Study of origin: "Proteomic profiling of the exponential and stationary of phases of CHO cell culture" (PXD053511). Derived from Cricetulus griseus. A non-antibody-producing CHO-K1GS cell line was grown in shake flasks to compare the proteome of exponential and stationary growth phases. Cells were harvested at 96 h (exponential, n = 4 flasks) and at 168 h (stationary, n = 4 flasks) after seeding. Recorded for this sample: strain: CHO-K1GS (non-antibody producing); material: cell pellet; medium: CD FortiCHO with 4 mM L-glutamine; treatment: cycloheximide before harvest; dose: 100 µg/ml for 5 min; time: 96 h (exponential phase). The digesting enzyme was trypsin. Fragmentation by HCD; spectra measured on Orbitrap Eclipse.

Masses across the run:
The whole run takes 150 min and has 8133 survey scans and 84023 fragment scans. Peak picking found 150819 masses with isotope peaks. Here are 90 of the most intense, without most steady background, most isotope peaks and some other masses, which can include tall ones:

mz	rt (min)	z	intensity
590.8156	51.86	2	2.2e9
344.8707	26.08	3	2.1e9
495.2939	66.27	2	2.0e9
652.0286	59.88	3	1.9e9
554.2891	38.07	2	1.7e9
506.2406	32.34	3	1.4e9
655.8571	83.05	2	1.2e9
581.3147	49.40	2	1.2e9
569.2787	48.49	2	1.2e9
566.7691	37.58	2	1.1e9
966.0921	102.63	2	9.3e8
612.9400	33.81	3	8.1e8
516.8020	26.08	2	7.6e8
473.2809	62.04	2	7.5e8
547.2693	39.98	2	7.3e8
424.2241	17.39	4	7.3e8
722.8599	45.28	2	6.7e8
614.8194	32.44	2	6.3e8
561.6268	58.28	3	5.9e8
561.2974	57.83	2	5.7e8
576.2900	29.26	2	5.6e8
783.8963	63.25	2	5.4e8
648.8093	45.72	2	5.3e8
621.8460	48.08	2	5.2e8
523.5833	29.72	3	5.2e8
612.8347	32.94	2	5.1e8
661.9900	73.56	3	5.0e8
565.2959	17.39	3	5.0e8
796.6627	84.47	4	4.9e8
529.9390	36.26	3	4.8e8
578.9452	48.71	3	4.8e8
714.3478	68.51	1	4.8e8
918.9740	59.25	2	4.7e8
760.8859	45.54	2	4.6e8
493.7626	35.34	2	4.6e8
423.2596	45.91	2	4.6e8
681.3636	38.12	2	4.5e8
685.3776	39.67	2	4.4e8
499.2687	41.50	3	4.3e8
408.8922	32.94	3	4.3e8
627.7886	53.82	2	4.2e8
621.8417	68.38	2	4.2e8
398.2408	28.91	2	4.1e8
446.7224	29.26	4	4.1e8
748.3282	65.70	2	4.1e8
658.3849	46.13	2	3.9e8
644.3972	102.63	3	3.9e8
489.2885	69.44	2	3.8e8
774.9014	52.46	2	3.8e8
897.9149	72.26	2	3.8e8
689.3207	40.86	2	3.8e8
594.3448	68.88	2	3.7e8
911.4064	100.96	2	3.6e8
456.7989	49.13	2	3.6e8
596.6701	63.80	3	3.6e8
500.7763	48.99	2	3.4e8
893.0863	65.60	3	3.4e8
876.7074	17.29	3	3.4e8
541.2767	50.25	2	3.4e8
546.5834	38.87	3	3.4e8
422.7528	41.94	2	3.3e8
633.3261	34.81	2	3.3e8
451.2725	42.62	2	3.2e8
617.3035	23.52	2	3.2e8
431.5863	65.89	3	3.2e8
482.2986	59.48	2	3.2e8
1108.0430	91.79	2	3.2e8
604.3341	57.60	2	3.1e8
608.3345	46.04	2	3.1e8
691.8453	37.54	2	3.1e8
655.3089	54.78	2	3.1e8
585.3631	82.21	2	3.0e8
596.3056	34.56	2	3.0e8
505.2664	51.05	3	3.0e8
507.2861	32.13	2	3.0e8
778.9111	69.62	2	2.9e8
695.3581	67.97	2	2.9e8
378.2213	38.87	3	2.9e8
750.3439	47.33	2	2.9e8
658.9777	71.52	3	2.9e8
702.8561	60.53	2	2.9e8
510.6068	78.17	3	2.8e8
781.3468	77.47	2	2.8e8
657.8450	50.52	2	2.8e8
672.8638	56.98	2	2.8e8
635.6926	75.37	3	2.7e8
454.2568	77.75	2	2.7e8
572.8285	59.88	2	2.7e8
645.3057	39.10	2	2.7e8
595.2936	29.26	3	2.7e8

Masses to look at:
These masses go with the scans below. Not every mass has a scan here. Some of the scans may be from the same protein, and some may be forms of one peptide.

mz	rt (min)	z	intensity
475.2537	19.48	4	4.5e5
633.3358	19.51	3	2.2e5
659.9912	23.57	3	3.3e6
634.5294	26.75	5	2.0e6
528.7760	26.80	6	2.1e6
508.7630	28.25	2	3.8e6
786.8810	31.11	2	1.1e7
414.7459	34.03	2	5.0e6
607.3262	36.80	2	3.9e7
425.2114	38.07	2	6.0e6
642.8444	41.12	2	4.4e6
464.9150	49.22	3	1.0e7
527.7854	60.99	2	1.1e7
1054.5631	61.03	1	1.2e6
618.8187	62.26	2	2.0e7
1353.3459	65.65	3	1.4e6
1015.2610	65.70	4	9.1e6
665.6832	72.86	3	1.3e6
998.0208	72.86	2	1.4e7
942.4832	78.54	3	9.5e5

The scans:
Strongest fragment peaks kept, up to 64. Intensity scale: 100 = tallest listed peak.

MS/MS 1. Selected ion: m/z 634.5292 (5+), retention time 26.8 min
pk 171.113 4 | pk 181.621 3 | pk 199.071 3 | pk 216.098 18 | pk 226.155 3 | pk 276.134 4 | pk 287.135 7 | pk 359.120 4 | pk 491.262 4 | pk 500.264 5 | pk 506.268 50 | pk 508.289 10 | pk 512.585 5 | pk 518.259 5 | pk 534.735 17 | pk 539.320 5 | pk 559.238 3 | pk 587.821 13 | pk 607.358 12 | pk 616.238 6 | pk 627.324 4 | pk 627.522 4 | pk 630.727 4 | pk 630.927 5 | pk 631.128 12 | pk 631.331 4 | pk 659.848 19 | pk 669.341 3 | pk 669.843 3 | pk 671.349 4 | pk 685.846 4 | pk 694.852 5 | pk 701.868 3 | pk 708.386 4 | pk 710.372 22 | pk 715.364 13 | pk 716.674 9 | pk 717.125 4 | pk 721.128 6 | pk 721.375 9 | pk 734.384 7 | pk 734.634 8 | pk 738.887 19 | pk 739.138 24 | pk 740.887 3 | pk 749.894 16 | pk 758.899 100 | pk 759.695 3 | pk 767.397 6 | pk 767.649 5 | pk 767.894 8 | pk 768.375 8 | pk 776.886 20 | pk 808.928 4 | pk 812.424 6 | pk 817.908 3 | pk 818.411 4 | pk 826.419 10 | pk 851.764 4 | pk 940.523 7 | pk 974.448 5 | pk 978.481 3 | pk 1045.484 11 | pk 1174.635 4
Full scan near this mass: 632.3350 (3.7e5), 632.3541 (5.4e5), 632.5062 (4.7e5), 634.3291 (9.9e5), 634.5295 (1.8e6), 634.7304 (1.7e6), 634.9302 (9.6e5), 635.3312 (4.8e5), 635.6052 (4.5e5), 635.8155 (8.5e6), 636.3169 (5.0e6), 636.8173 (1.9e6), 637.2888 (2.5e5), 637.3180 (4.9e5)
Top hit: TNASLKEDDAPKGPQVPTGSPHGSTRPPPTK with an M+1 precursor
Posterior probability: 0.90
From: Nucleolar protein 1 (Nop2, G3GUM9)
Explained peaks: 539.320 (y5); 940.523 (y9); 1174.635 (y11); 587.821 (y11²⁺); 631.331 (y12²⁺); 659.848 (y13²⁺); 710.372 (y14²⁺); 758.899 (y15²⁺); 506.268 (y15³⁺); 708.386 (y21³⁺); 851.764 (y25³⁺); 216.098 (b2); 287.135 (b3); 974.448 (b9); 1045.484 (b10); 776.886 (b15²⁺); 518.259 (b15³⁺); 826.419 (b16²⁺); 749.894 (y15-H2O²⁺); 199.071 (b2-NH3); 768.375 (b15-NH3²⁺); 817.908 (b16-NH3²⁺); 630.727 (p-H2O⁵⁺); 630.927 (p-NH3⁵⁺); 226.155 (int. PK); 508.289 (int. PKGPQ); 607.358 (int. PKGPQV); 631.128 (p-NH3⁵⁺ 13C); 818.411 (b16-NH3²⁺ 13C)

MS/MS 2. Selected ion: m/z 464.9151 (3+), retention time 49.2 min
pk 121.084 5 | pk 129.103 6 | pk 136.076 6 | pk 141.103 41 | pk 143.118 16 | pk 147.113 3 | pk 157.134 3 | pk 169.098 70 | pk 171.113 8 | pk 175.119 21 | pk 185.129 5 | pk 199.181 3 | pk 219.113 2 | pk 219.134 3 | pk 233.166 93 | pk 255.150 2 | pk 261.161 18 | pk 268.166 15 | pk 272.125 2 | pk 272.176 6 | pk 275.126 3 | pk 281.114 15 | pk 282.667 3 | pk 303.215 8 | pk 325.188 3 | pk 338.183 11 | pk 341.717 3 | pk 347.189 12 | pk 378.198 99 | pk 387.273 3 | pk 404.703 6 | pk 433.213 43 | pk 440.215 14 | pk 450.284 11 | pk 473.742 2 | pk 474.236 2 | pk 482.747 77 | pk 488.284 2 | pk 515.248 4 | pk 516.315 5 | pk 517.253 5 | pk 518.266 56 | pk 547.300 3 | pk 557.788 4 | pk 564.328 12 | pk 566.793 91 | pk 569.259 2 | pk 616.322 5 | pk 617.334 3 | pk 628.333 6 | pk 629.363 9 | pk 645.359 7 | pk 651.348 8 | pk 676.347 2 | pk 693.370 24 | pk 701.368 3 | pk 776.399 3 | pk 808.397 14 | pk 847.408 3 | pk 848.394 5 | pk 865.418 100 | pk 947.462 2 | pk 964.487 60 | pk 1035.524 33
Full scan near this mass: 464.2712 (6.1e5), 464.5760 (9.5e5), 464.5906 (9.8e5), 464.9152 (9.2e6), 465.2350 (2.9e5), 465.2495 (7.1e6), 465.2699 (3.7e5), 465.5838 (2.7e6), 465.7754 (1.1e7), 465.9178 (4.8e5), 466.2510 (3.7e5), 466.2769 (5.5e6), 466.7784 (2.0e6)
Top hit: FLPAVGDENFKR
Posterior probability: 0.99
From: Nucleolar protein 1 (Nop2, G3GUM9)
Explained peaks: 175.119 (y1); 303.215 (y2); 450.284 (y3); 564.328 (y4); 282.667 (y4²⁺); 693.370 (y5); 347.189 (y5²⁺); 808.397 (y6); 404.703 (y6²⁺); 865.418 (y7); 433.213 (y7²⁺); 964.487 (y8); 482.747 (y8²⁺); 1035.524 (y9); 518.266 (y9²⁺); 566.793 (y10²⁺); 378.198 (y10³⁺); 261.161 (b2); 547.300 (y4-NH3); 676.347 (y5-NH3); 338.183 (y5-H2O²⁺); 847.408 (y7-H2O); 848.394 (y7-NH3); 947.462 (y8-NH3); 473.742 (y8-H2O²⁺); 474.236 (y8-NH3²⁺); 557.788 (y10-H2O²⁺); 233.166 (a2); 141.103 (int. PA-CO); 143.118 (int. AV-CO); 169.098 (int. PA); 171.113 (int. AV); 268.166 (int. PAV); 272.125 (int. VGD); 325.188 (int. PAVG); 440.215 (int. PAVGD); 569.259 (int. PAVGDE)
Probably co-isolated: GDKVDILYNNIK, 3+, precursor 464.59. Ions: 147.113 (y1); 488.284 (y4); 515.248 (b5); 628.333 (b6); 651.348 (y5)

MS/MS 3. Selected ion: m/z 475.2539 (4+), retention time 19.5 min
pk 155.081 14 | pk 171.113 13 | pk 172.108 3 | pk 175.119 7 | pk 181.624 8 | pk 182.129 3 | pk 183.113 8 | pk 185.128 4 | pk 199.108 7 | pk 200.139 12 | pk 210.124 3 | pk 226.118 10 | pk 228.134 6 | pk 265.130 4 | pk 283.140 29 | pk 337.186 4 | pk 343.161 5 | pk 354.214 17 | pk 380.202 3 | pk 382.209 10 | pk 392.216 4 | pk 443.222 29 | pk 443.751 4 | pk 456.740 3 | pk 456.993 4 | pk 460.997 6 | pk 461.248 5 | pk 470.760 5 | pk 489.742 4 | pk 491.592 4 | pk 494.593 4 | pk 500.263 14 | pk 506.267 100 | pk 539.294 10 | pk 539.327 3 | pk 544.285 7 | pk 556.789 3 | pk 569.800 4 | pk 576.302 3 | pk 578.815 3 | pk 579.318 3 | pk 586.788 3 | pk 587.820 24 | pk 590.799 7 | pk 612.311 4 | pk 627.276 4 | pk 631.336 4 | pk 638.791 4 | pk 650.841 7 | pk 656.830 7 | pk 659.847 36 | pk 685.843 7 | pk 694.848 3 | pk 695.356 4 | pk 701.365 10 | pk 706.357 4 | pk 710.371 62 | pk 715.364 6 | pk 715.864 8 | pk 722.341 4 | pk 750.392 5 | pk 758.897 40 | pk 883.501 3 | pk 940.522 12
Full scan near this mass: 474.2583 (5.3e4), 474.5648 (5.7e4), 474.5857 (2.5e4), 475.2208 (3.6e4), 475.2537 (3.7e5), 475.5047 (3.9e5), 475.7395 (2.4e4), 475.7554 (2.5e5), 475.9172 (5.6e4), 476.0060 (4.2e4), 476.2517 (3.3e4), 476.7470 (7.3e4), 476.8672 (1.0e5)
Top hit: GPQVPTGSPHGSTRPPPTK
Posterior probability: 0.99
From: Nucleolar protein 1 (Nop2, G3GUM9)
Explained peaks: 883.501 (y8); 940.522 (y9); 470.760 (y9²⁺); 539.294 (y10²⁺); 587.820 (y11²⁺); 392.216 (y11³⁺); 631.336 (y12²⁺); 659.847 (y13²⁺); 710.371 (y14²⁺); 758.897 (y15²⁺); 506.267 (y15³⁺); 460.997 (y18⁴⁺); 155.081 (b2); 283.140 (b3); 382.209 (b4); 578.815 (y11-H2O²⁺); 650.841 (y13-H2O²⁺); 701.365 (y14-H2O²⁺); 265.130 (b3-H2O); 461.248 (b5-H2O); 706.357 (b8-H2O); 354.214 (a4); 171.113 (int. PT-CO); 199.108 (int. PT); 200.139 (int. QV-CO); 226.118 (int. PQ); 228.134 (int. QV); 343.161 (int. PTGS); 579.318 (y11-H2O²⁺ 13C)

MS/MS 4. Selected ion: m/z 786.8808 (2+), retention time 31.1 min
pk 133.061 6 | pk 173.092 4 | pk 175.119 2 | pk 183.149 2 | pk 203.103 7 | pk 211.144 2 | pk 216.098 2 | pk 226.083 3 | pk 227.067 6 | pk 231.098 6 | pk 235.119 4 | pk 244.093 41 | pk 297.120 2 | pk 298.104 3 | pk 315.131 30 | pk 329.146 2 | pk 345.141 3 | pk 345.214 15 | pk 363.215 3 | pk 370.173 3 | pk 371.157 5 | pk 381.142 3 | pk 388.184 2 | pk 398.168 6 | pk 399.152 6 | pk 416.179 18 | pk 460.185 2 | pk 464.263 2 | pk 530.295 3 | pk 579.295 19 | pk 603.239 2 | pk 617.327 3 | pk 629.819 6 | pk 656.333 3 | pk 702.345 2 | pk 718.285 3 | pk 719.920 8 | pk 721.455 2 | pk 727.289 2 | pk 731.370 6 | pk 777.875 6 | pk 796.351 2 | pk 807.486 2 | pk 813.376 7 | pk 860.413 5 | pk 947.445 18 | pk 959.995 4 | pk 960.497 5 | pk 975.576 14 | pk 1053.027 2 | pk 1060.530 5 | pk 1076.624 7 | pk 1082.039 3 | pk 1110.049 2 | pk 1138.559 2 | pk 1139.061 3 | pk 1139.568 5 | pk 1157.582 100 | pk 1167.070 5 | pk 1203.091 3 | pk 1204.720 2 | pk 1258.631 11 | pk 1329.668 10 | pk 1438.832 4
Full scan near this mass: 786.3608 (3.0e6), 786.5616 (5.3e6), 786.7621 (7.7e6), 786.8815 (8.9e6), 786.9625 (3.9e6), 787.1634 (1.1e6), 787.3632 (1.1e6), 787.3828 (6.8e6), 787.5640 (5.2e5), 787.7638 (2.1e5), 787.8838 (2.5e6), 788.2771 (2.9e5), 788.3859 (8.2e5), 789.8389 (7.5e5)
Top hit: DQATPLSENSGQPTK
Posterior probability: 0.99
From: Nucleolar protein 1 (Nop2, G3GUM9)
Explained peaks: 345.214 (y3); 530.295 (y5); 617.327 (y6); 731.370 (y7); 860.413 (y8); 947.445 (y9); 1060.530 (y10); 1157.582 (y11); 579.295 (y11²⁺); 1258.631 (y12); 629.819 (y12²⁺); 1329.668 (y13); 244.093 (b2); 315.131 (b3); 416.179 (b4); 1139.568 (y11-H2O); 656.333 (y13-H2O²⁺); 226.083 (b2-H2O); 227.067 (b2-NH3); 297.120 (b3-H2O); 298.104 (b3-NH3); 398.168 (b4-H2O); 399.152 (b4-NH3); 216.098 (a2); 388.184 (a4); 777.875 (p-H2O²⁺); 173.092 (int. AT); 183.149 (int. PL-CO); 211.144 (int. PL); 370.173 (int. SGQP)

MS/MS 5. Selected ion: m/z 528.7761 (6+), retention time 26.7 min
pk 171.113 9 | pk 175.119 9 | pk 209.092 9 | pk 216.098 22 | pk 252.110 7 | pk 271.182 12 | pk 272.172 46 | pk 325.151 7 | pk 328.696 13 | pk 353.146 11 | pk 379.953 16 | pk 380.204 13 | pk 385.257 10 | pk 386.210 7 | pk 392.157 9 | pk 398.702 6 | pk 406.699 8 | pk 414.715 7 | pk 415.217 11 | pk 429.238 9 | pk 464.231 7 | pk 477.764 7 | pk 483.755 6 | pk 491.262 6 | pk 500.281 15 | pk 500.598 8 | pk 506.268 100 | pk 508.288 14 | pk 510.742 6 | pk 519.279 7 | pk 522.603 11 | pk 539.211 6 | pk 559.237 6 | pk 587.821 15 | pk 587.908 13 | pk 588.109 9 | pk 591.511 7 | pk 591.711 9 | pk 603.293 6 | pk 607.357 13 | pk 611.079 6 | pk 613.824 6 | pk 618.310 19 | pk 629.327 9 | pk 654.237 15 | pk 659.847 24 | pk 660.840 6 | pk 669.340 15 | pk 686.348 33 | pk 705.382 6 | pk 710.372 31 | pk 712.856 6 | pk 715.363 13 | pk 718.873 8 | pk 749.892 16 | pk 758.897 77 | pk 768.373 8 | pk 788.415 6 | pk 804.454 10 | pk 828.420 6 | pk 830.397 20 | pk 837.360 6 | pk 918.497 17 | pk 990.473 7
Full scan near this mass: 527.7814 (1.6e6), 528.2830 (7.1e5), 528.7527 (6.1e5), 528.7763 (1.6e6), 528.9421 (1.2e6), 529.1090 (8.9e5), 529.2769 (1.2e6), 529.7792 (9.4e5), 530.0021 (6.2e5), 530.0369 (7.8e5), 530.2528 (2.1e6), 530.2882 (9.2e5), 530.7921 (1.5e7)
Compared with scan 3, the neutral mass is about 1269.63 Da heavier. Recurring here: that scan's y11²⁺, y13²⁺, y14²⁺, y15²⁺ and y15³⁺.
Top hit: TNASLKEDDAPKGPQVPTGSPHGSTRPPPTK
Posterior probability: 0.60
From: Nucleolar protein 1 (Nop2, G3GUM9), if the peptide is right
Explained peaks: 587.821 (y11²⁺); 659.847 (y13²⁺); 710.372 (y14²⁺); 758.897 (y15²⁺); 506.268 (y15³⁺); 216.098 (b2); 712.856 (b14²⁺); 749.892 (y15-H2O²⁺); 768.373 (b15-NH3²⁺); 508.288 (int. PKGPQ); 607.357 (int. PKGPQV)

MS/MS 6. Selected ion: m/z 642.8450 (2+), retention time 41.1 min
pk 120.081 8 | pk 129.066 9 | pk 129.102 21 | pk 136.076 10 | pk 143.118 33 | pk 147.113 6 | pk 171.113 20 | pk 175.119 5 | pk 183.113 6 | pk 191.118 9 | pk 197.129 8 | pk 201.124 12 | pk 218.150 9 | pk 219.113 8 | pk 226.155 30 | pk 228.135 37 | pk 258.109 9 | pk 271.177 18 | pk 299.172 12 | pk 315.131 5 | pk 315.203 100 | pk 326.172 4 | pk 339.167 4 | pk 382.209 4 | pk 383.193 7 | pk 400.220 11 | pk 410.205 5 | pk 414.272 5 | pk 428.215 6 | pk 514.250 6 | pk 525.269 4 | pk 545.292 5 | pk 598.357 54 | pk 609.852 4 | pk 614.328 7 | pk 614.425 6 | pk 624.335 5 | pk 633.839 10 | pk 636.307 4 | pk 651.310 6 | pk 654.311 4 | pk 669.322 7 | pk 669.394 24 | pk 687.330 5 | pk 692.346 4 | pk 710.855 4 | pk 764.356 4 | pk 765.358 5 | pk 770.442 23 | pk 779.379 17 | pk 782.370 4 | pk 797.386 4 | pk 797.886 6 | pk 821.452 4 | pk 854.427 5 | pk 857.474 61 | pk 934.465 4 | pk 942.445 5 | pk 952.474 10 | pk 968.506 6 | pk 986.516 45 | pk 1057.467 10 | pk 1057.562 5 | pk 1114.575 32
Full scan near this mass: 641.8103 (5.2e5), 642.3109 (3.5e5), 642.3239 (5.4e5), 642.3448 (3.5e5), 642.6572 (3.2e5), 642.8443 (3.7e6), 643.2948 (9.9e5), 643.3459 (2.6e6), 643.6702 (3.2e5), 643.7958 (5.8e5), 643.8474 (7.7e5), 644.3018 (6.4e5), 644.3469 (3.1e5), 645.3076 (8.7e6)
Top hit: GLGAESTAPSVPKA
Posterior probability: 0.99
From: Nucleolar protein 1 (Nop2, G3GUM9)
Explained peaks: 218.150 (y2); 315.203 (y3); 414.272 (y4); 598.357 (y6); 669.394 (y7); 770.442 (y8); 857.474 (y9); 986.516 (y10); 1057.562 (y11); 1114.575 (y12); 614.328 (y13²⁺); 171.113 (b2); 228.135 (b3); 299.172 (b4); 428.215 (b5); 687.330 (b8); 201.124 (y2-NH3); 968.506 (y10-H2O); 410.205 (b5-H2O); 669.322 (b8-H2O); 952.474 (b11-H2O); 143.118 (a2); 271.177 (a4); 400.220 (a5); 633.839 (p-H2O²⁺); 129.066 (int. GA); 197.129 (int. VP); 226.155 (int. PK); 258.109 (int. GAE)

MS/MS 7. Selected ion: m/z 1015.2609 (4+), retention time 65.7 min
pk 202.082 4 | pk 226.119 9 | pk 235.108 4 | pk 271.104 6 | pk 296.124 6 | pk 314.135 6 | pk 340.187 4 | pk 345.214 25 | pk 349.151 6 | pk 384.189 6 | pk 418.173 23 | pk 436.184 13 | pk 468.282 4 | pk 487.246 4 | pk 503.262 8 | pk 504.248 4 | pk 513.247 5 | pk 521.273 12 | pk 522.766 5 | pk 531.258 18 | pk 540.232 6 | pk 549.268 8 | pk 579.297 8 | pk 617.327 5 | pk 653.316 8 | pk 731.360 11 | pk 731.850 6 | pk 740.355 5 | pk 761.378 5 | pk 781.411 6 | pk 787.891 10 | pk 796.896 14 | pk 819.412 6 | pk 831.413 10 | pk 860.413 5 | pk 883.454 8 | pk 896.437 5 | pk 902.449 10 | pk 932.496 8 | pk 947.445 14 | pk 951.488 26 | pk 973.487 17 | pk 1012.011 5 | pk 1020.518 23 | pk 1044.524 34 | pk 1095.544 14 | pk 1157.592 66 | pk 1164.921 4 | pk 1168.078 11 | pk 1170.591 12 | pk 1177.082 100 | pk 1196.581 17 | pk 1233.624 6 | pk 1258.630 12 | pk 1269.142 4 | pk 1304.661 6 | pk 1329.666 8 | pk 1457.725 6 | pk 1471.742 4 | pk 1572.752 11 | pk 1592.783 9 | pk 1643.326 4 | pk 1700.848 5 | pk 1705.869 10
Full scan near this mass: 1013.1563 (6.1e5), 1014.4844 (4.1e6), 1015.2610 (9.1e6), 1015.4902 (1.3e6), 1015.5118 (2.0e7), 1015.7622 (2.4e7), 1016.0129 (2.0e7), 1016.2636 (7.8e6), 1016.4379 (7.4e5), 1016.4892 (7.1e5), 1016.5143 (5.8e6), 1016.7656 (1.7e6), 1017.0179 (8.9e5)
Compared with scan 4, this peptide measures about 2485.27 Da heavier. The peaks in common include that scan's y3, y6, y8, y9, y11, y11²⁺, y12 and y13.
Top hit: FSNSIPQPHTGNVAAAIPSEPELKDQATPLSENSGQPTK
Posterior probability: 0.99
From: Nucleolar protein 1 (Nop2, G3GUM9)
Explained peaks: 345.214 (y3); 617.327 (y6); 860.413 (y8); 947.445 (y9); 1157.592 (y11); 579.297 (y11²⁺); 1258.630 (y12); 1329.666 (y13); 1457.725 (y14); 1572.752 (y15); 1700.848 (y16); 1020.518 (y19²⁺); 1177.082 (y22²⁺); 1233.624 (y23²⁺); 1269.142 (y24²⁺); 1304.661 (y25²⁺); 1095.544 (y32³⁺); 1170.591 (y34³⁺); 235.108 (b2); 349.151 (b3); 436.184 (b4); 549.268 (b5); 761.378 (b15²⁺); 1592.783 (b16); 796.896 (b16²⁺); 1705.869 (b17); 1012.011 (y19-NH3²⁺); 1168.078 (y22-H2O²⁺); 418.173 (b4-H2O); 531.258 (b5-H2O); 787.891 (b16-H2O²⁺); 521.273 (a5); 202.082 (int. SN); 226.119 (int. PQ); 296.124 (int. PSE-H2O); 314.135 (int. PSE); 340.187 (int. PEL); 384.189 (int. GQPT); 468.282 (int. PELK); 540.232 (int. PSEPE); 653.316 (int. PSEPEL)

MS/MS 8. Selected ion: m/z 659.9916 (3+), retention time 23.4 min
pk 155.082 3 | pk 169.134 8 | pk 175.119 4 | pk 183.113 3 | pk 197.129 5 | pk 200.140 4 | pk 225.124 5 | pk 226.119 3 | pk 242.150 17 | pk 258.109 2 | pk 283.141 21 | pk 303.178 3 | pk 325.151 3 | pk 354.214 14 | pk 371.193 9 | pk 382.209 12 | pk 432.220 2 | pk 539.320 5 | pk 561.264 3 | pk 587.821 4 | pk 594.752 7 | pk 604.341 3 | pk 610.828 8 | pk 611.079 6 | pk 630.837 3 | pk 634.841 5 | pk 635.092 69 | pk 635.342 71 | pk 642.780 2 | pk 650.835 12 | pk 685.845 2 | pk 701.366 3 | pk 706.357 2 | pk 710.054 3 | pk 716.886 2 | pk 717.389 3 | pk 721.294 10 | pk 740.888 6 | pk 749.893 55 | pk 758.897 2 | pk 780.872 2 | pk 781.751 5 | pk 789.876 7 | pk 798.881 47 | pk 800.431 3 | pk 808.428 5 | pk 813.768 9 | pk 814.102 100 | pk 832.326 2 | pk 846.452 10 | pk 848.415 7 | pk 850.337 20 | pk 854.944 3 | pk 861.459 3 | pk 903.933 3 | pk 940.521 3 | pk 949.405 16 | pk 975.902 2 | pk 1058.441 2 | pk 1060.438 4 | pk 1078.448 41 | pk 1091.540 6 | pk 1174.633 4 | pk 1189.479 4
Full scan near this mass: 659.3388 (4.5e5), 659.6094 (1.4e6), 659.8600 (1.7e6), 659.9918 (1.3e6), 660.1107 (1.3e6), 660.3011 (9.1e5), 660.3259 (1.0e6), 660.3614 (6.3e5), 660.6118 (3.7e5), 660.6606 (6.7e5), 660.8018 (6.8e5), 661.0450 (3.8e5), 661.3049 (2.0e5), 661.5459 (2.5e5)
Relative to scan 3, this peptide measures about 79.97 Da heavier. Recurring here: that scan's b2, b3, b4, y9 and y11²⁺. Shifted by that mass, divided by the ion's charge: scan 3's y15²⁺ to 798.881.
Top hit: GPQVPTGS[Phospho]PHGSTRPPPTK
Posterior probability: 0.85
From: Nucleolar protein 1 (Nop2, G3GUM9)
Explained peaks: 539.320 (y5); 940.521 (y9); 1174.633 (y11); 587.821 (y11²⁺); 798.881 (y15²⁺); 848.415 (y16²⁺); 155.082 (b2); 283.141 (b3); 382.209 (b4); 650.835 (y13-H3PO4²⁺); 701.366 (y14-H3PO4²⁺); 749.893 (y15-H3PO4²⁺); 789.876 (y15-H2O²⁺); 903.933 (y17-NH3²⁺); 706.357 (b8-H3PO4); 354.214 (a4)

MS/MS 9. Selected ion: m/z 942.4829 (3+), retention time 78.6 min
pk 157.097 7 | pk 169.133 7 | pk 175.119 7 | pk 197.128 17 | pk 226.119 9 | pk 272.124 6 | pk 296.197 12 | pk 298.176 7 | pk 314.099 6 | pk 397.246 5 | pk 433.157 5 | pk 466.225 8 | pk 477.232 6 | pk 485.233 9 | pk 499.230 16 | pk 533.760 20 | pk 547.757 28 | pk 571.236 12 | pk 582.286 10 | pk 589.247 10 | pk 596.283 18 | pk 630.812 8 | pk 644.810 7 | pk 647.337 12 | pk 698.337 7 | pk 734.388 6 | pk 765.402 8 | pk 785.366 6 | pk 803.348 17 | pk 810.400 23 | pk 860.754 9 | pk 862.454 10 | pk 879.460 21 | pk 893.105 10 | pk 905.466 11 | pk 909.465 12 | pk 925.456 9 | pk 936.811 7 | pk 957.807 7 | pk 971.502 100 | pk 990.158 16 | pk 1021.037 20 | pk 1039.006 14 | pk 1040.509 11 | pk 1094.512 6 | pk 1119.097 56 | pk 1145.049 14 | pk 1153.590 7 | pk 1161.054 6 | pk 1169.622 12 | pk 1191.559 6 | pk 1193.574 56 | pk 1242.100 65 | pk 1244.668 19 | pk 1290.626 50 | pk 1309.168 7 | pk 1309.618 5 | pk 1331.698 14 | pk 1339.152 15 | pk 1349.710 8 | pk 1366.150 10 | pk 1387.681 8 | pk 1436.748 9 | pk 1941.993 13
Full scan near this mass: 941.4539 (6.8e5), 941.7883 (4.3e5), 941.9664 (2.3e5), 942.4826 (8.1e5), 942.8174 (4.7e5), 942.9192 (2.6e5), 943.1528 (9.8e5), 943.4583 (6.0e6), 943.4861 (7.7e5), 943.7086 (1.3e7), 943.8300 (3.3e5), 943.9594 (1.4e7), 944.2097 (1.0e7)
Top hit: GVDSETPVVPSPSEISPGLKDC[Carbamidomethyl]GLSLGK
Posterior probability: 0.90
From: Nucleolar protein 1 (Nop2, G3GUM9)
Explained peaks: 734.388 (y7); 1244.668 (y12); 1331.698 (y13); 879.460 (y17²⁺); 1941.993 (y19); 971.502 (y19²⁺); 1021.037 (y20²⁺); 1119.097 (y22²⁺); 1169.622 (y23²⁺); 157.097 (b2); 272.124 (b3); 589.247 (b6); 785.366 (b8); 571.236 (b6-H2O); 936.811 (p-NH3³⁺); 296.197 (int. PVV); 298.176 (int. TPV); 397.246 (int. TPVV); 433.157 (int. DSET)
Probably co-isolated: YGPQYGHPPPPPPPPDYGPHADSPVLMVYGLDQSK, 4+, precursor 943.46. Ions: 477.232 (y4); 647.337 (y6); 803.348 (b7); 810.400 (y7); 909.465 (y8); 1040.509 (y9); 1094.512 (b10); 1153.590 (y10); 1191.559 (b11); 1349.710 (y12); 1436.748 (y13)

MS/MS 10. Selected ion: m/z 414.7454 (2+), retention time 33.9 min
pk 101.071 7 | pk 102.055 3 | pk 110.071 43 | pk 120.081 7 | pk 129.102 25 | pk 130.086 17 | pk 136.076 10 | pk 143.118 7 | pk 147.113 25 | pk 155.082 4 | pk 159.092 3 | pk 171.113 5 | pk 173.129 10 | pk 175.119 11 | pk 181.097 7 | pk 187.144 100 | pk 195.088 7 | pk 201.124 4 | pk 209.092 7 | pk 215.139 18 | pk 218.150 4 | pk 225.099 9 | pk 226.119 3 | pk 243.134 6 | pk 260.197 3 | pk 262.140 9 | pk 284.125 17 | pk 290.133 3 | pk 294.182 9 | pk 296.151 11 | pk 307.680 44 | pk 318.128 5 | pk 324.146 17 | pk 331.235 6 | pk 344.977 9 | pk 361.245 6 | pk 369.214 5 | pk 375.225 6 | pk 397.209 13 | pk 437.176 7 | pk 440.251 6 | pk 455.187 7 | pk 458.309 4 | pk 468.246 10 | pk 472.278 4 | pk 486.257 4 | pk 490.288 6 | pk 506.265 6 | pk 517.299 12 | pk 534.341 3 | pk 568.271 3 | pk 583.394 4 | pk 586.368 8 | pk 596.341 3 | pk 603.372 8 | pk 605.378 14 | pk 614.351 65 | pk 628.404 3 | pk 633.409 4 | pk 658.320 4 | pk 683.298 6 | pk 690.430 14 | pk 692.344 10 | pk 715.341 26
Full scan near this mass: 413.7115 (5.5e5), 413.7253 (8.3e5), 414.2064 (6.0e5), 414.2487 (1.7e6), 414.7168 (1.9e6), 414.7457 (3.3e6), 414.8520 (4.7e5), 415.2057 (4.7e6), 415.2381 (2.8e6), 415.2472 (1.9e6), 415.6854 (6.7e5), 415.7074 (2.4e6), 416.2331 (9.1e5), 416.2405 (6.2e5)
Top hit: TLPGELAK
Posterior probability: 0.99
From: Nucleolar protein 1 (Nop2, G3GUM9)
Explained peaks: 147.113 (y1); 218.150 (y2); 331.235 (y3); 517.299 (y5); 614.351 (y6); 307.680 (y6²⁺); 215.139 (b2); 369.214 (b4); 129.102 (y1-H2O); 130.086 (y1-NH3); 201.124 (y2-NH3); 596.341 (y6-H2O); 294.182 (b3-H2O); 187.144 (a2); 155.082 (int. PG); 243.134 (int. EL); 284.125 (int. PGE); 397.209 (int. LPGE); 468.246 (int. PGELA); 102.055 (imm(E))

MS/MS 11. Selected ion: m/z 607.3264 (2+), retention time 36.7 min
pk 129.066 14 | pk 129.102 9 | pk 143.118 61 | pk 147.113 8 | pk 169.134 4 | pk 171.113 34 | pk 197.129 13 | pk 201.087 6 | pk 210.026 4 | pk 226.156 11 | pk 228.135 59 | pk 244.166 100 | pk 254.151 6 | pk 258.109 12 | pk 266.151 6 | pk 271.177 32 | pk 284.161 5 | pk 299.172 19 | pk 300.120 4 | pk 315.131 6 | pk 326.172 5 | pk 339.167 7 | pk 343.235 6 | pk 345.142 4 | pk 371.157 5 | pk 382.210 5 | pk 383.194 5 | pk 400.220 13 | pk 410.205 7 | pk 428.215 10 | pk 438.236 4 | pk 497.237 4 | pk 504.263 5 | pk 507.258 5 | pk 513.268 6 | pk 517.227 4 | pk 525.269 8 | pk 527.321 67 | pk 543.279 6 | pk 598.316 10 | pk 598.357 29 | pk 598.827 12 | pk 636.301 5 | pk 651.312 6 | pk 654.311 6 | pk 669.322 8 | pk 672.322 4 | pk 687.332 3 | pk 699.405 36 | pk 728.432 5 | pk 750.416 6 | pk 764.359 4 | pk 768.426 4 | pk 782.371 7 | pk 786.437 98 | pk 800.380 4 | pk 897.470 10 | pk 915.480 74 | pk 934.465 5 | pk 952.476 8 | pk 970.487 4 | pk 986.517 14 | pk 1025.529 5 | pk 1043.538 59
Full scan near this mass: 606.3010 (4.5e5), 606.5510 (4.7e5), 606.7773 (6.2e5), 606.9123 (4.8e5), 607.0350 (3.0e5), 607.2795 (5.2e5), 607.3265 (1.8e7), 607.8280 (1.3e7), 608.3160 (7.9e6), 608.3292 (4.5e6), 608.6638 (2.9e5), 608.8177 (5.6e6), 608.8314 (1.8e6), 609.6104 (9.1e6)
Against scan 6, the neutral mass is about 71.04 Da lighter. Shared peaks include that scan's b2, b3, b4, b5 and b8. Moved by the same mass: scan 6's y2 to 147.113 (y1 here), y3 to 244.166 (y2 here), y4 to 343.235 (y3 here), y6 to 527.321 (y5 here), y7 to 598.357 (y6 here).
Top hit: GLGAESTAPSVPK
Posterior probability: 0.99
From: Nucleolar protein 1 (Nop2, G3GUM9)
Explained peaks: 147.113 (y1); 244.166 (y2); 343.235 (y3); 527.321 (y5); 598.357 (y6); 699.405 (y7); 786.437 (y8); 915.480 (y9); 986.517 (y10); 1043.538 (y11); 171.113 (b2); 228.135 (b3); 299.172 (b4); 428.215 (b5); 687.332 (b8); 970.487 (b11); 129.102 (y1-H2O); 226.156 (y2-H2O); 768.426 (y8-H2O); 897.470 (y9-H2O); 1025.529 (y11-H2O); 513.268 (y11-H2O²⁺); 410.205 (b5-H2O); 497.237 (b6-H2O); 669.322 (b8-H2O); 952.476 (b11-H2O); 143.118 (a2); 271.177 (a4); 400.220 (a5); 598.316 (p-H2O²⁺); 129.066 (int. GA); 169.134 (int. VP-CO); 197.129 (int. VP); 201.087 (int. AE); 258.109 (int. GAE); 266.151 (int. PSV-H2O); 284.161 (int. PSV); 345.142 (int. GAES)

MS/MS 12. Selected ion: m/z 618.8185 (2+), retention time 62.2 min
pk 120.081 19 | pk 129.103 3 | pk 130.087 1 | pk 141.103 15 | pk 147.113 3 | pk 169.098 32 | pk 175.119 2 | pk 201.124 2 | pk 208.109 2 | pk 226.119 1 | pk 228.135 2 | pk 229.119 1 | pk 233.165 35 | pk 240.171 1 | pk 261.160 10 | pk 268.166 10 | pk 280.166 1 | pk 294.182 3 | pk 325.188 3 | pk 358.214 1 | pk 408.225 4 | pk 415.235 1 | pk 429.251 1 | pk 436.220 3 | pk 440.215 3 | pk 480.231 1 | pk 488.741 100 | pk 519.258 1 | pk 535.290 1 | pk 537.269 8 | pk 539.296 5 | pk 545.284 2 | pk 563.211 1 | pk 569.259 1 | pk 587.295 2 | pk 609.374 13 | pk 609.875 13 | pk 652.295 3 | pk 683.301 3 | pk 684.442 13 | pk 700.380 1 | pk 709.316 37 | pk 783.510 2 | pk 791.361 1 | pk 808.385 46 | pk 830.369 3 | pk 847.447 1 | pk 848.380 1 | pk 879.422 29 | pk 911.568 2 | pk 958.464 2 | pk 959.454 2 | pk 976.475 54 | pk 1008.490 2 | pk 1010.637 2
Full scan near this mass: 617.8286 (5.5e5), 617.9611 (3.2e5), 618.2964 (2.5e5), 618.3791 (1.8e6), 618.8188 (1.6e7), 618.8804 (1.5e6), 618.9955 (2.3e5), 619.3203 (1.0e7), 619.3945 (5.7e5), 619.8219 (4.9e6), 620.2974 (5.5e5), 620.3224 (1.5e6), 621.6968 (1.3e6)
Against scan 2, this peptide measures about 156.10 Da lighter. The peaks in common include scan 2's b2. Shifted by that mass: scan 2's y2 to 147.113 (y1 here), y3 to 294.182 (y2 here), y4 to 408.225 (y3 here), y5 to 537.269 (y4 here), y6 to 652.295 (y5 here).
Top hit: FLPAVGDENFK
Posterior probability: 0.99
From: Nucleolar protein 1 (Nop2, G3GUM9)
Explained peaks: 147.113 (y1); 294.182 (y2); 408.225 (y3); 537.269 (y4); 652.295 (y5); 709.316 (y6); 808.385 (y7); 879.422 (y8); 440.215 (y8²⁺); 976.475 (y9); 488.741 (y9²⁺); 545.284 (y10²⁺); 261.160 (b2); 358.214 (b3); 429.251 (b4); 129.103 (y1-H2O); 130.087 (y1-NH3); 519.258 (y4-H2O); 791.361 (y7-NH3); 958.464 (y9-H2O); 959.454 (y9-NH3); 480.231 (y9-NH3²⁺); 233.165 (a2); 141.103 (int. PA-CO); 169.098 (int. PA); 228.135 (int. AVG); 268.166 (int. PAV); 325.188 (int. PAVG); 569.259 (int. PAVGDE); 120.081 (imm(F))

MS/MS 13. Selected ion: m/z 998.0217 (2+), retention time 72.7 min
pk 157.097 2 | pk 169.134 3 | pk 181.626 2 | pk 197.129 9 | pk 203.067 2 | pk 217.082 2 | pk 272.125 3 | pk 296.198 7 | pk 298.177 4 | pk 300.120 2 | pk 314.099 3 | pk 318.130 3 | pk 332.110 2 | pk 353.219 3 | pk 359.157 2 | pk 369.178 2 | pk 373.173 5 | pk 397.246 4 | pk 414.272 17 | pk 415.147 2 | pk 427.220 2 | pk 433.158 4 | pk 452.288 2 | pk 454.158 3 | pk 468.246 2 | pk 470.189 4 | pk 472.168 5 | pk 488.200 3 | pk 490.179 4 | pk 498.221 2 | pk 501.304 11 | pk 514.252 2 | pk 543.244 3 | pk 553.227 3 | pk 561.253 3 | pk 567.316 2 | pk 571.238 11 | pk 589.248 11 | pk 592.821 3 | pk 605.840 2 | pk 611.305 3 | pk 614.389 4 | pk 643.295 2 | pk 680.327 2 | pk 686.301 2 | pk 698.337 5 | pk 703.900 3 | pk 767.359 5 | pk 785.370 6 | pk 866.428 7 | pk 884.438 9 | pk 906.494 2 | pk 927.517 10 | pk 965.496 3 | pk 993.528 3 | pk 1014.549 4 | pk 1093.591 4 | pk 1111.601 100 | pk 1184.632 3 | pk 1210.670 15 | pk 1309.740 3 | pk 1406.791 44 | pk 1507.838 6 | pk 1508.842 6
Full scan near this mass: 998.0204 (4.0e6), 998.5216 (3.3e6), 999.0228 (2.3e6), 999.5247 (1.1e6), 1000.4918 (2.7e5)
Relative to scan 9, this peptide measures about 830.40 Da lighter. The peaks in common include scan 9's b2, b3, b6 and b8. Shifted by that mass, divided by the ion's charge: scan 9's y12 to 414.272 (y4 here), y13 to 501.304 (y5 here), y19 to 1111.601 (y11 here), y20²⁺ to 605.840 (y12²⁺ here), y22²⁺ to 703.900 (y14²⁺ here).
Top hit: GVDSETPVVPSPSEISPGLK
Posterior probability: 0.99
From: Nucleolar protein 1 (Nop2, G3GUM9)
Explained peaks: 414.272 (y4); 501.304 (y5); 614.389 (y6); 927.517 (y9); 1014.549 (y10); 1111.601 (y11); 1210.670 (y12); 605.840 (y12²⁺); 1309.740 (y13); 1406.791 (y14); 703.900 (y14²⁺); 1507.838 (y15); 157.097 (b2); 272.125 (b3); 359.157 (b4); 488.200 (b5); 589.248 (b6); 686.301 (b7); 785.370 (b8); 884.438 (b9); 397.246 (y4-NH3); 1093.591 (y11-H2O); 470.189 (b5-H2O); 571.238 (b6-H2O); 767.359 (b8-H2O); 866.428 (b9-H2O); 561.253 (a6); 169.134 (int. PV-CO); 197.129 (int. PV); 203.067 (int. DS); 217.082 (int. SE); 296.198 (int. PVV); 298.177 (int. TPV); 300.120 (int. SET-H2O); 314.099 (int. DSE-H2O); 318.130 (int. SET); 332.110 (int. DSE); 369.178 (int. PSPS); 427.220 (int. ETPV); 433.158 (int. DSET); 498.221 (int. PSPSE); 514.252 (int. PSEIS); 611.305 (int. PSPSEI); 1508.842 (y15 13C)

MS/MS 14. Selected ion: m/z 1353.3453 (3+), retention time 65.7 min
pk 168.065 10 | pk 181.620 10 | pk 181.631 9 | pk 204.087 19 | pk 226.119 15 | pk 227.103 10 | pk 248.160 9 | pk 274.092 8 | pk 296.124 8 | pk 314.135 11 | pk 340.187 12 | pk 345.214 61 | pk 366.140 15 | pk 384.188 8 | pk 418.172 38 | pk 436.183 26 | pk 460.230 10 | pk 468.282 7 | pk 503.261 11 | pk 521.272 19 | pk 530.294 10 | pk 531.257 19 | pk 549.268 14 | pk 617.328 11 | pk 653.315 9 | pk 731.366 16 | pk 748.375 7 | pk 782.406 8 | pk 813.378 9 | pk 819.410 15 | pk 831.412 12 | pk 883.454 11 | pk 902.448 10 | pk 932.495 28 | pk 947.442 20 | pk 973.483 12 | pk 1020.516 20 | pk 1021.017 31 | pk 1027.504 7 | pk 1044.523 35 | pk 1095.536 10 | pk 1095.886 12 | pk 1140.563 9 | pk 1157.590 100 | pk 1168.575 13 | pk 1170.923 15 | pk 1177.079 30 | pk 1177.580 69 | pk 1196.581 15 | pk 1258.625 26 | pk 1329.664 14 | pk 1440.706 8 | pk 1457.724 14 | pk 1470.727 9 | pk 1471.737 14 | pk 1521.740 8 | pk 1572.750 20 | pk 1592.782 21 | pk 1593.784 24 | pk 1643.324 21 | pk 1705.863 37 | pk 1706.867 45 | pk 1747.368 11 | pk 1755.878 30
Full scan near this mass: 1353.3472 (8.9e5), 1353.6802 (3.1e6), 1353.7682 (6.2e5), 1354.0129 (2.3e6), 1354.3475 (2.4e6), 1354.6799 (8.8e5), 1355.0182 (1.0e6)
The same neutral mass as scan 7, in a different charge state and at about the same time. The peaks in common include scan 7's y9, y11, y12, y13, y14, y15, y19²⁺ and y22²⁺.
Top hit: FSNSIPQPHTGNVAAAIPSEPELKDQATPLSENSGQPTK
Posterior probability: 0.90
From: Nucleolar protein 1 (Nop2, G3GUM9)
Explained peaks: 248.160 (y2); 345.214 (y3); 530.294 (y5); 617.328 (y6); 731.366 (y7); 947.442 (y9); 1157.590 (y11); 1258.625 (y12); 1329.664 (y13); 1457.724 (y14); 1572.750 (y15); 1020.516 (y19²⁺); 1177.079 (y22²⁺); 1706.867 (y33²⁺); 436.183 (b4); 549.268 (b5); 1521.740 (b15); 1592.782 (b16); 1705.863 (b17); 1140.563 (y11-NH3); 1440.706 (y14-NH3); 1168.575 (y22-NH3²⁺); 418.172 (b4-H2O); 531.257 (b5-H2O); 521.272 (a5); 226.119 (int. PQ); 227.103 (int. EP); 296.124 (int. PSE-H2O); 314.135 (int. PSE); 340.187 (int. PEL); 384.188 (int. GQPT); 460.230 (int. PQPH); 468.282 (int. PELK); 653.315 (int. PSEPEL); 1021.017 (y19²⁺ 13C); 1177.580 (y22²⁺ 13C); 1593.784 (b16 13C)

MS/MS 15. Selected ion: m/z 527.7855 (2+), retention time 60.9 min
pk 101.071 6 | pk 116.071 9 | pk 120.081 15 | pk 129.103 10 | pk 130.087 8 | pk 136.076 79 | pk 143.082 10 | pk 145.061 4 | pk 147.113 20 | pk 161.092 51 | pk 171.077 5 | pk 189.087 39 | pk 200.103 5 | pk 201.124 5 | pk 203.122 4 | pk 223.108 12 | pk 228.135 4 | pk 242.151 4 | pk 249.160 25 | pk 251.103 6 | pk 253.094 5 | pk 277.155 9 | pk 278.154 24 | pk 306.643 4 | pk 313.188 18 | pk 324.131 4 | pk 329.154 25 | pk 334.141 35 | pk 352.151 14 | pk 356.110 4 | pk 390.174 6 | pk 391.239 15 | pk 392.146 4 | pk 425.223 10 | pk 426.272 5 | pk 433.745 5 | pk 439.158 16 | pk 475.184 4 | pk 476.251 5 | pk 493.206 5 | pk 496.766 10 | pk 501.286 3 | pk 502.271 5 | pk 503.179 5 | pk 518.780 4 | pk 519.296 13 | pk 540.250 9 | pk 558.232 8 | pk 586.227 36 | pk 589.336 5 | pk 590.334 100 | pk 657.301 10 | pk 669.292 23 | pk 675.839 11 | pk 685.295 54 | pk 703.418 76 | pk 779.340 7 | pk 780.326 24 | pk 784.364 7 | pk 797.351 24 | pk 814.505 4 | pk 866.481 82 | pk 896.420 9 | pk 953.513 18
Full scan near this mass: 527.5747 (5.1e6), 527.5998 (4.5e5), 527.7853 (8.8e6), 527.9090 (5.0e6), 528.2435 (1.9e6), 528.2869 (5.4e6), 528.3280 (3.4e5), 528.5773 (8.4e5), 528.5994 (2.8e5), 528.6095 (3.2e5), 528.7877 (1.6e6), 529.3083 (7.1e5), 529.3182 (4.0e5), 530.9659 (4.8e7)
Top hit: TSYIAQLMK
Posterior probability: 0.99
From: Nucleolar protein 1 (Nop2, G3GUM9)
Explained peaks: 147.113 (y1); 278.154 (y2); 391.239 (y3); 519.296 (y4); 590.334 (y5); 703.418 (y6); 866.481 (y7); 433.745 (y7²⁺); 953.513 (y8); 189.087 (b2); 352.151 (b3); 129.103 (y1-H2O); 130.087 (y1-NH3); 501.286 (y4-H2O); 502.271 (y4-NH3); 171.077 (b2-H2O); 334.141 (b3-H2O); 161.092 (a2); 518.780 (p-H2O²⁺); 200.103 (int. AQ); 223.108 (int. SY-CO); 242.151 (int. QL); 249.160 (int. YI-CO); 251.103 (int. SY); 277.155 (int. YI); 313.188 (int. IAQ); 426.272 (int. IAQL); 476.251 (int. YIAQ); 101.071 (imm(Q)); 136.076 (imm(Y))

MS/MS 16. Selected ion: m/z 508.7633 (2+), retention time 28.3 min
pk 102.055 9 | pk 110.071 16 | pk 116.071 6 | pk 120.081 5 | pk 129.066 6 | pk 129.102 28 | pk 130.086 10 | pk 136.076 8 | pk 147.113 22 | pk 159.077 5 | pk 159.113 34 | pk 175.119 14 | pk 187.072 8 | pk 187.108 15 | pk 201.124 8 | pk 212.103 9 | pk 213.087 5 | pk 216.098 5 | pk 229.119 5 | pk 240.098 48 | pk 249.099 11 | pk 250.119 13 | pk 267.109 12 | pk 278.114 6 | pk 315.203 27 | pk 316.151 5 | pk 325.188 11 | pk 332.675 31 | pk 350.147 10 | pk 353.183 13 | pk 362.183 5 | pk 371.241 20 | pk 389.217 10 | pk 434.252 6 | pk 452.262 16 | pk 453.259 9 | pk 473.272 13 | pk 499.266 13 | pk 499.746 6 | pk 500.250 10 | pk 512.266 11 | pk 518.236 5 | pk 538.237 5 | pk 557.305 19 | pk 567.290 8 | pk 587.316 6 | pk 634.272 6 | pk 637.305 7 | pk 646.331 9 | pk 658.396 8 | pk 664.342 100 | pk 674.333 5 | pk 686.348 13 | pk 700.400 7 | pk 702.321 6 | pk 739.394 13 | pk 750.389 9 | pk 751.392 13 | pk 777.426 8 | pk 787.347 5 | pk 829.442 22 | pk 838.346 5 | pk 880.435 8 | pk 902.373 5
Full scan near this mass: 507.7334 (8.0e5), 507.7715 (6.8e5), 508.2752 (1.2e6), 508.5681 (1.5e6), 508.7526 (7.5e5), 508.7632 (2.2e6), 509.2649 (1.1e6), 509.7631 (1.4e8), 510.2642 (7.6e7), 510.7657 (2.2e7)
Top hit: [Gln->pyro-Glu]-QQLPDHPAK
Posterior probability: 0.99
From: Nucleolar protein 1 (Nop2, G3GUM9)
Explained peaks: 147.113 (y1); 315.203 (y3); 452.262 (y4); 567.290 (y5); 664.342 (y6); 332.675 (y6²⁺); 777.426 (y7); 389.217 (y7²⁺); 240.098 (b2); 353.183 (b3); 702.321 (b6); 129.102 (y1-H2O); 130.086 (y1-NH3); 201.124 (y2-NH3); 434.252 (y4-H2O); 646.331 (y6-H2O); 212.103 (a2); 325.188 (a3); 500.250 (p-NH3²⁺); 213.087 (int. PD); 350.147 (int. PDH); 518.236 (int. PDHPA); 110.071 (imm(H))

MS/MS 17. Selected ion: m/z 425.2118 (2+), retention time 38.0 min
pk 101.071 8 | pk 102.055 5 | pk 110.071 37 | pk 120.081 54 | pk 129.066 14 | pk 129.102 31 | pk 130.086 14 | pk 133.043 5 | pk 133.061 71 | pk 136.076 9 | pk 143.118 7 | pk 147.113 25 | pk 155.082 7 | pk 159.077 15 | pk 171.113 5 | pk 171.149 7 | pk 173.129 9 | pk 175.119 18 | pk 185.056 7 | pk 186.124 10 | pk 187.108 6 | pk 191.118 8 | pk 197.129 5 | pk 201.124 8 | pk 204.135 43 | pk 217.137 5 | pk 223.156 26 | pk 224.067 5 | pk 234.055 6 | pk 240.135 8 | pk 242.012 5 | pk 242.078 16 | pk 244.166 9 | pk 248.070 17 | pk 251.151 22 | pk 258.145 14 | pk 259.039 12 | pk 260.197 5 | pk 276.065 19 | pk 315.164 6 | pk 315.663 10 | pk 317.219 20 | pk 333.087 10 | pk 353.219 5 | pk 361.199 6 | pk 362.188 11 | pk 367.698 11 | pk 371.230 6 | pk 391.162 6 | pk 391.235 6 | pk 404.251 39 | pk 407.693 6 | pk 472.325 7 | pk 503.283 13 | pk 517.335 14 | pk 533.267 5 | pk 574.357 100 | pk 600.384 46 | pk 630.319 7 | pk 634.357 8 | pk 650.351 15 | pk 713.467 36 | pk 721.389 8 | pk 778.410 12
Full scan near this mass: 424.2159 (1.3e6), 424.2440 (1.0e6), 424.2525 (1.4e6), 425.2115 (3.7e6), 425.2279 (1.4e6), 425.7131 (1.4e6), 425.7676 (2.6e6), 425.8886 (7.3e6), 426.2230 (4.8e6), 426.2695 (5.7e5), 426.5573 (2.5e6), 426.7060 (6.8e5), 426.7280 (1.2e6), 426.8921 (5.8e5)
Top hit: DC[Carbamidomethyl]GLSLGK
Posterior probability: 0.99
From: Nucleolar protein 1 (Nop2, G3GUM9)
Explained peaks: 147.113 (y1); 204.135 (y2); 317.219 (y3); 404.251 (y4); 517.335 (y5); 574.357 (y6); 367.698 (y7²⁺); 276.065 (b2); 333.087 (b3); 129.102 (y1-H2O); 130.086 (y1-NH3); 186.124 (y2-H2O); 187.108 (y2-NH3); 248.070 (a2); 240.135 (int. GLS-H2O); 258.145 (int. GLS); 371.230 (int. GLSL); 133.043 (imm(C(cam)))

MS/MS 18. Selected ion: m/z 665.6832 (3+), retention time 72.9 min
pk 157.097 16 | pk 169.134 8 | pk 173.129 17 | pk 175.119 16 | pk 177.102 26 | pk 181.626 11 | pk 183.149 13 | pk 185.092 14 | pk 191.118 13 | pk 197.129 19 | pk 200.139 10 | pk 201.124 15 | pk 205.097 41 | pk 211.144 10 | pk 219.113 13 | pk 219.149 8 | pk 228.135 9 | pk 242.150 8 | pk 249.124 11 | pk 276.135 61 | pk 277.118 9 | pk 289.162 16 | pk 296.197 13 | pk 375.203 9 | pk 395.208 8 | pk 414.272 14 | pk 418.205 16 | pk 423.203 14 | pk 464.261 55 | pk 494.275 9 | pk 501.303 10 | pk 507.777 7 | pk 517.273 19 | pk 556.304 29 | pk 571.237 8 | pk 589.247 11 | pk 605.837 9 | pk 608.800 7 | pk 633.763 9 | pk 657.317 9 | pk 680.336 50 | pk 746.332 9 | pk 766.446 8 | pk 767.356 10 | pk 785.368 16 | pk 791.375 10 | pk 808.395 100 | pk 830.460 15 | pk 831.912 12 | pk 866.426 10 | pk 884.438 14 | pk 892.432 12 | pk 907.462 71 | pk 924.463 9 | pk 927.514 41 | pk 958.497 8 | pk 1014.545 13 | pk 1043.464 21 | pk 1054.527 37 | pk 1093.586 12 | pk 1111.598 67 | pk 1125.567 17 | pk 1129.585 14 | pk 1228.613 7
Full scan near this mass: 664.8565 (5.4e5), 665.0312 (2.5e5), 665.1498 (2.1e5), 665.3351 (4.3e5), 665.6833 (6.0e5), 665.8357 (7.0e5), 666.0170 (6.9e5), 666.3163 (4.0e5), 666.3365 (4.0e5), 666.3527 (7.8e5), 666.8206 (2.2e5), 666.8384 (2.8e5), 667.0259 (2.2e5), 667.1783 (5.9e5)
The same neutral mass as scan 13, in a different charge state and at about the same time. The peaks in common include that scan's b8, b9, y4, y5, y9, y10, y11 and y12²⁺.
Top hit: GVDSETPVVPSPSEISPGLK
Posterior probability: 0.90
From: Nucleolar protein 1 (Nop2, G3GUM9)
Explained peaks: 414.272 (y4); 501.303 (y5); 830.460 (y8); 927.514 (y9); 464.261 (y9²⁺); 1014.545 (y10); 507.777 (y10²⁺); 1111.598 (y11); 556.304 (y11²⁺); 605.837 (y12²⁺); 157.097 (b2); 589.247 (b6); 785.368 (b8); 884.438 (b9); 242.150 (y5-H2O²⁺); 1093.586 (y11-H2O); 571.237 (b6-H2O); 767.356 (b8-H2O); 866.426 (b9-H2O); 296.197 (int. PVV)

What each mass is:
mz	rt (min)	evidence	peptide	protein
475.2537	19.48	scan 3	GPQVPTGSPHGSTRPPPTK	Nop2
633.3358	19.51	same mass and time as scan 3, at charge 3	GPQVPTGSPHGSTRPPPTK	Nop2
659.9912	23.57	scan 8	GPQVPTGS[Phospho]PHGSTRPPPTK	Nop2
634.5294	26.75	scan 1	TNASLKEDDAPKGPQVPTGSPHGSTRPPPTK with an M+1 precursor	Nop2
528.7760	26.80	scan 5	TNASLKEDDAPKGPQVPTGSPHGSTRPPPTK (uncertain)	Nop2, if the peptide is right
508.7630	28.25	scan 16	[Gln->pyro-Glu]-QQLPDHPAK	Nop2
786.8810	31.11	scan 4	DQATPLSENSGQPTK	Nop2
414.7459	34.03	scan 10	TLPGELAK	Nop2
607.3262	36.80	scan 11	GLGAESTAPSVPK	Nop2
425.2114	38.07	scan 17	DC[Carbamidomethyl]GLSLGK	Nop2
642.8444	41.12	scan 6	GLGAESTAPSVPKA	Nop2
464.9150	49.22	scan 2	FLPAVGDENFKR	Nop2
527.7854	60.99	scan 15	TSYIAQLMK	Nop2
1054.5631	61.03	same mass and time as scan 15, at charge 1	TSYIAQLMK	Nop2
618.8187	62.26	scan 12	FLPAVGDENFK	Nop2
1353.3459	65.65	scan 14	FSNSIPQPHTGNVAAAIPSEPELKDQATPLSENSGQPTK	Nop2
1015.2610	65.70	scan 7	FSNSIPQPHTGNVAAAIPSEPELKDQATPLSENSGQPTK	Nop2
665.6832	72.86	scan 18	GVDSETPVVPSPSEISPGLK	Nop2
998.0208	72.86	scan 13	GVDSETPVVPSPSEISPGLK	Nop2
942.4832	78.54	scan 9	GVDSETPVVPSPSEISPGLKDC[Carbamidomethyl]GLSLGK	Nop2

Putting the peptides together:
- Scans 1, 2, 3, 4, 6, 7, 8, 9, 10, 11, 12, 13, 14, 15, 16, 17 and 18: 14 peptides of Nucleolar protein 1 (Nop2, G3GUM9). These scans cover residues 32-43, 73-80, 381-389, 569-607, 638-651, 703-730 and 739-778 of its 790 residues. Scan 5 may belong here too.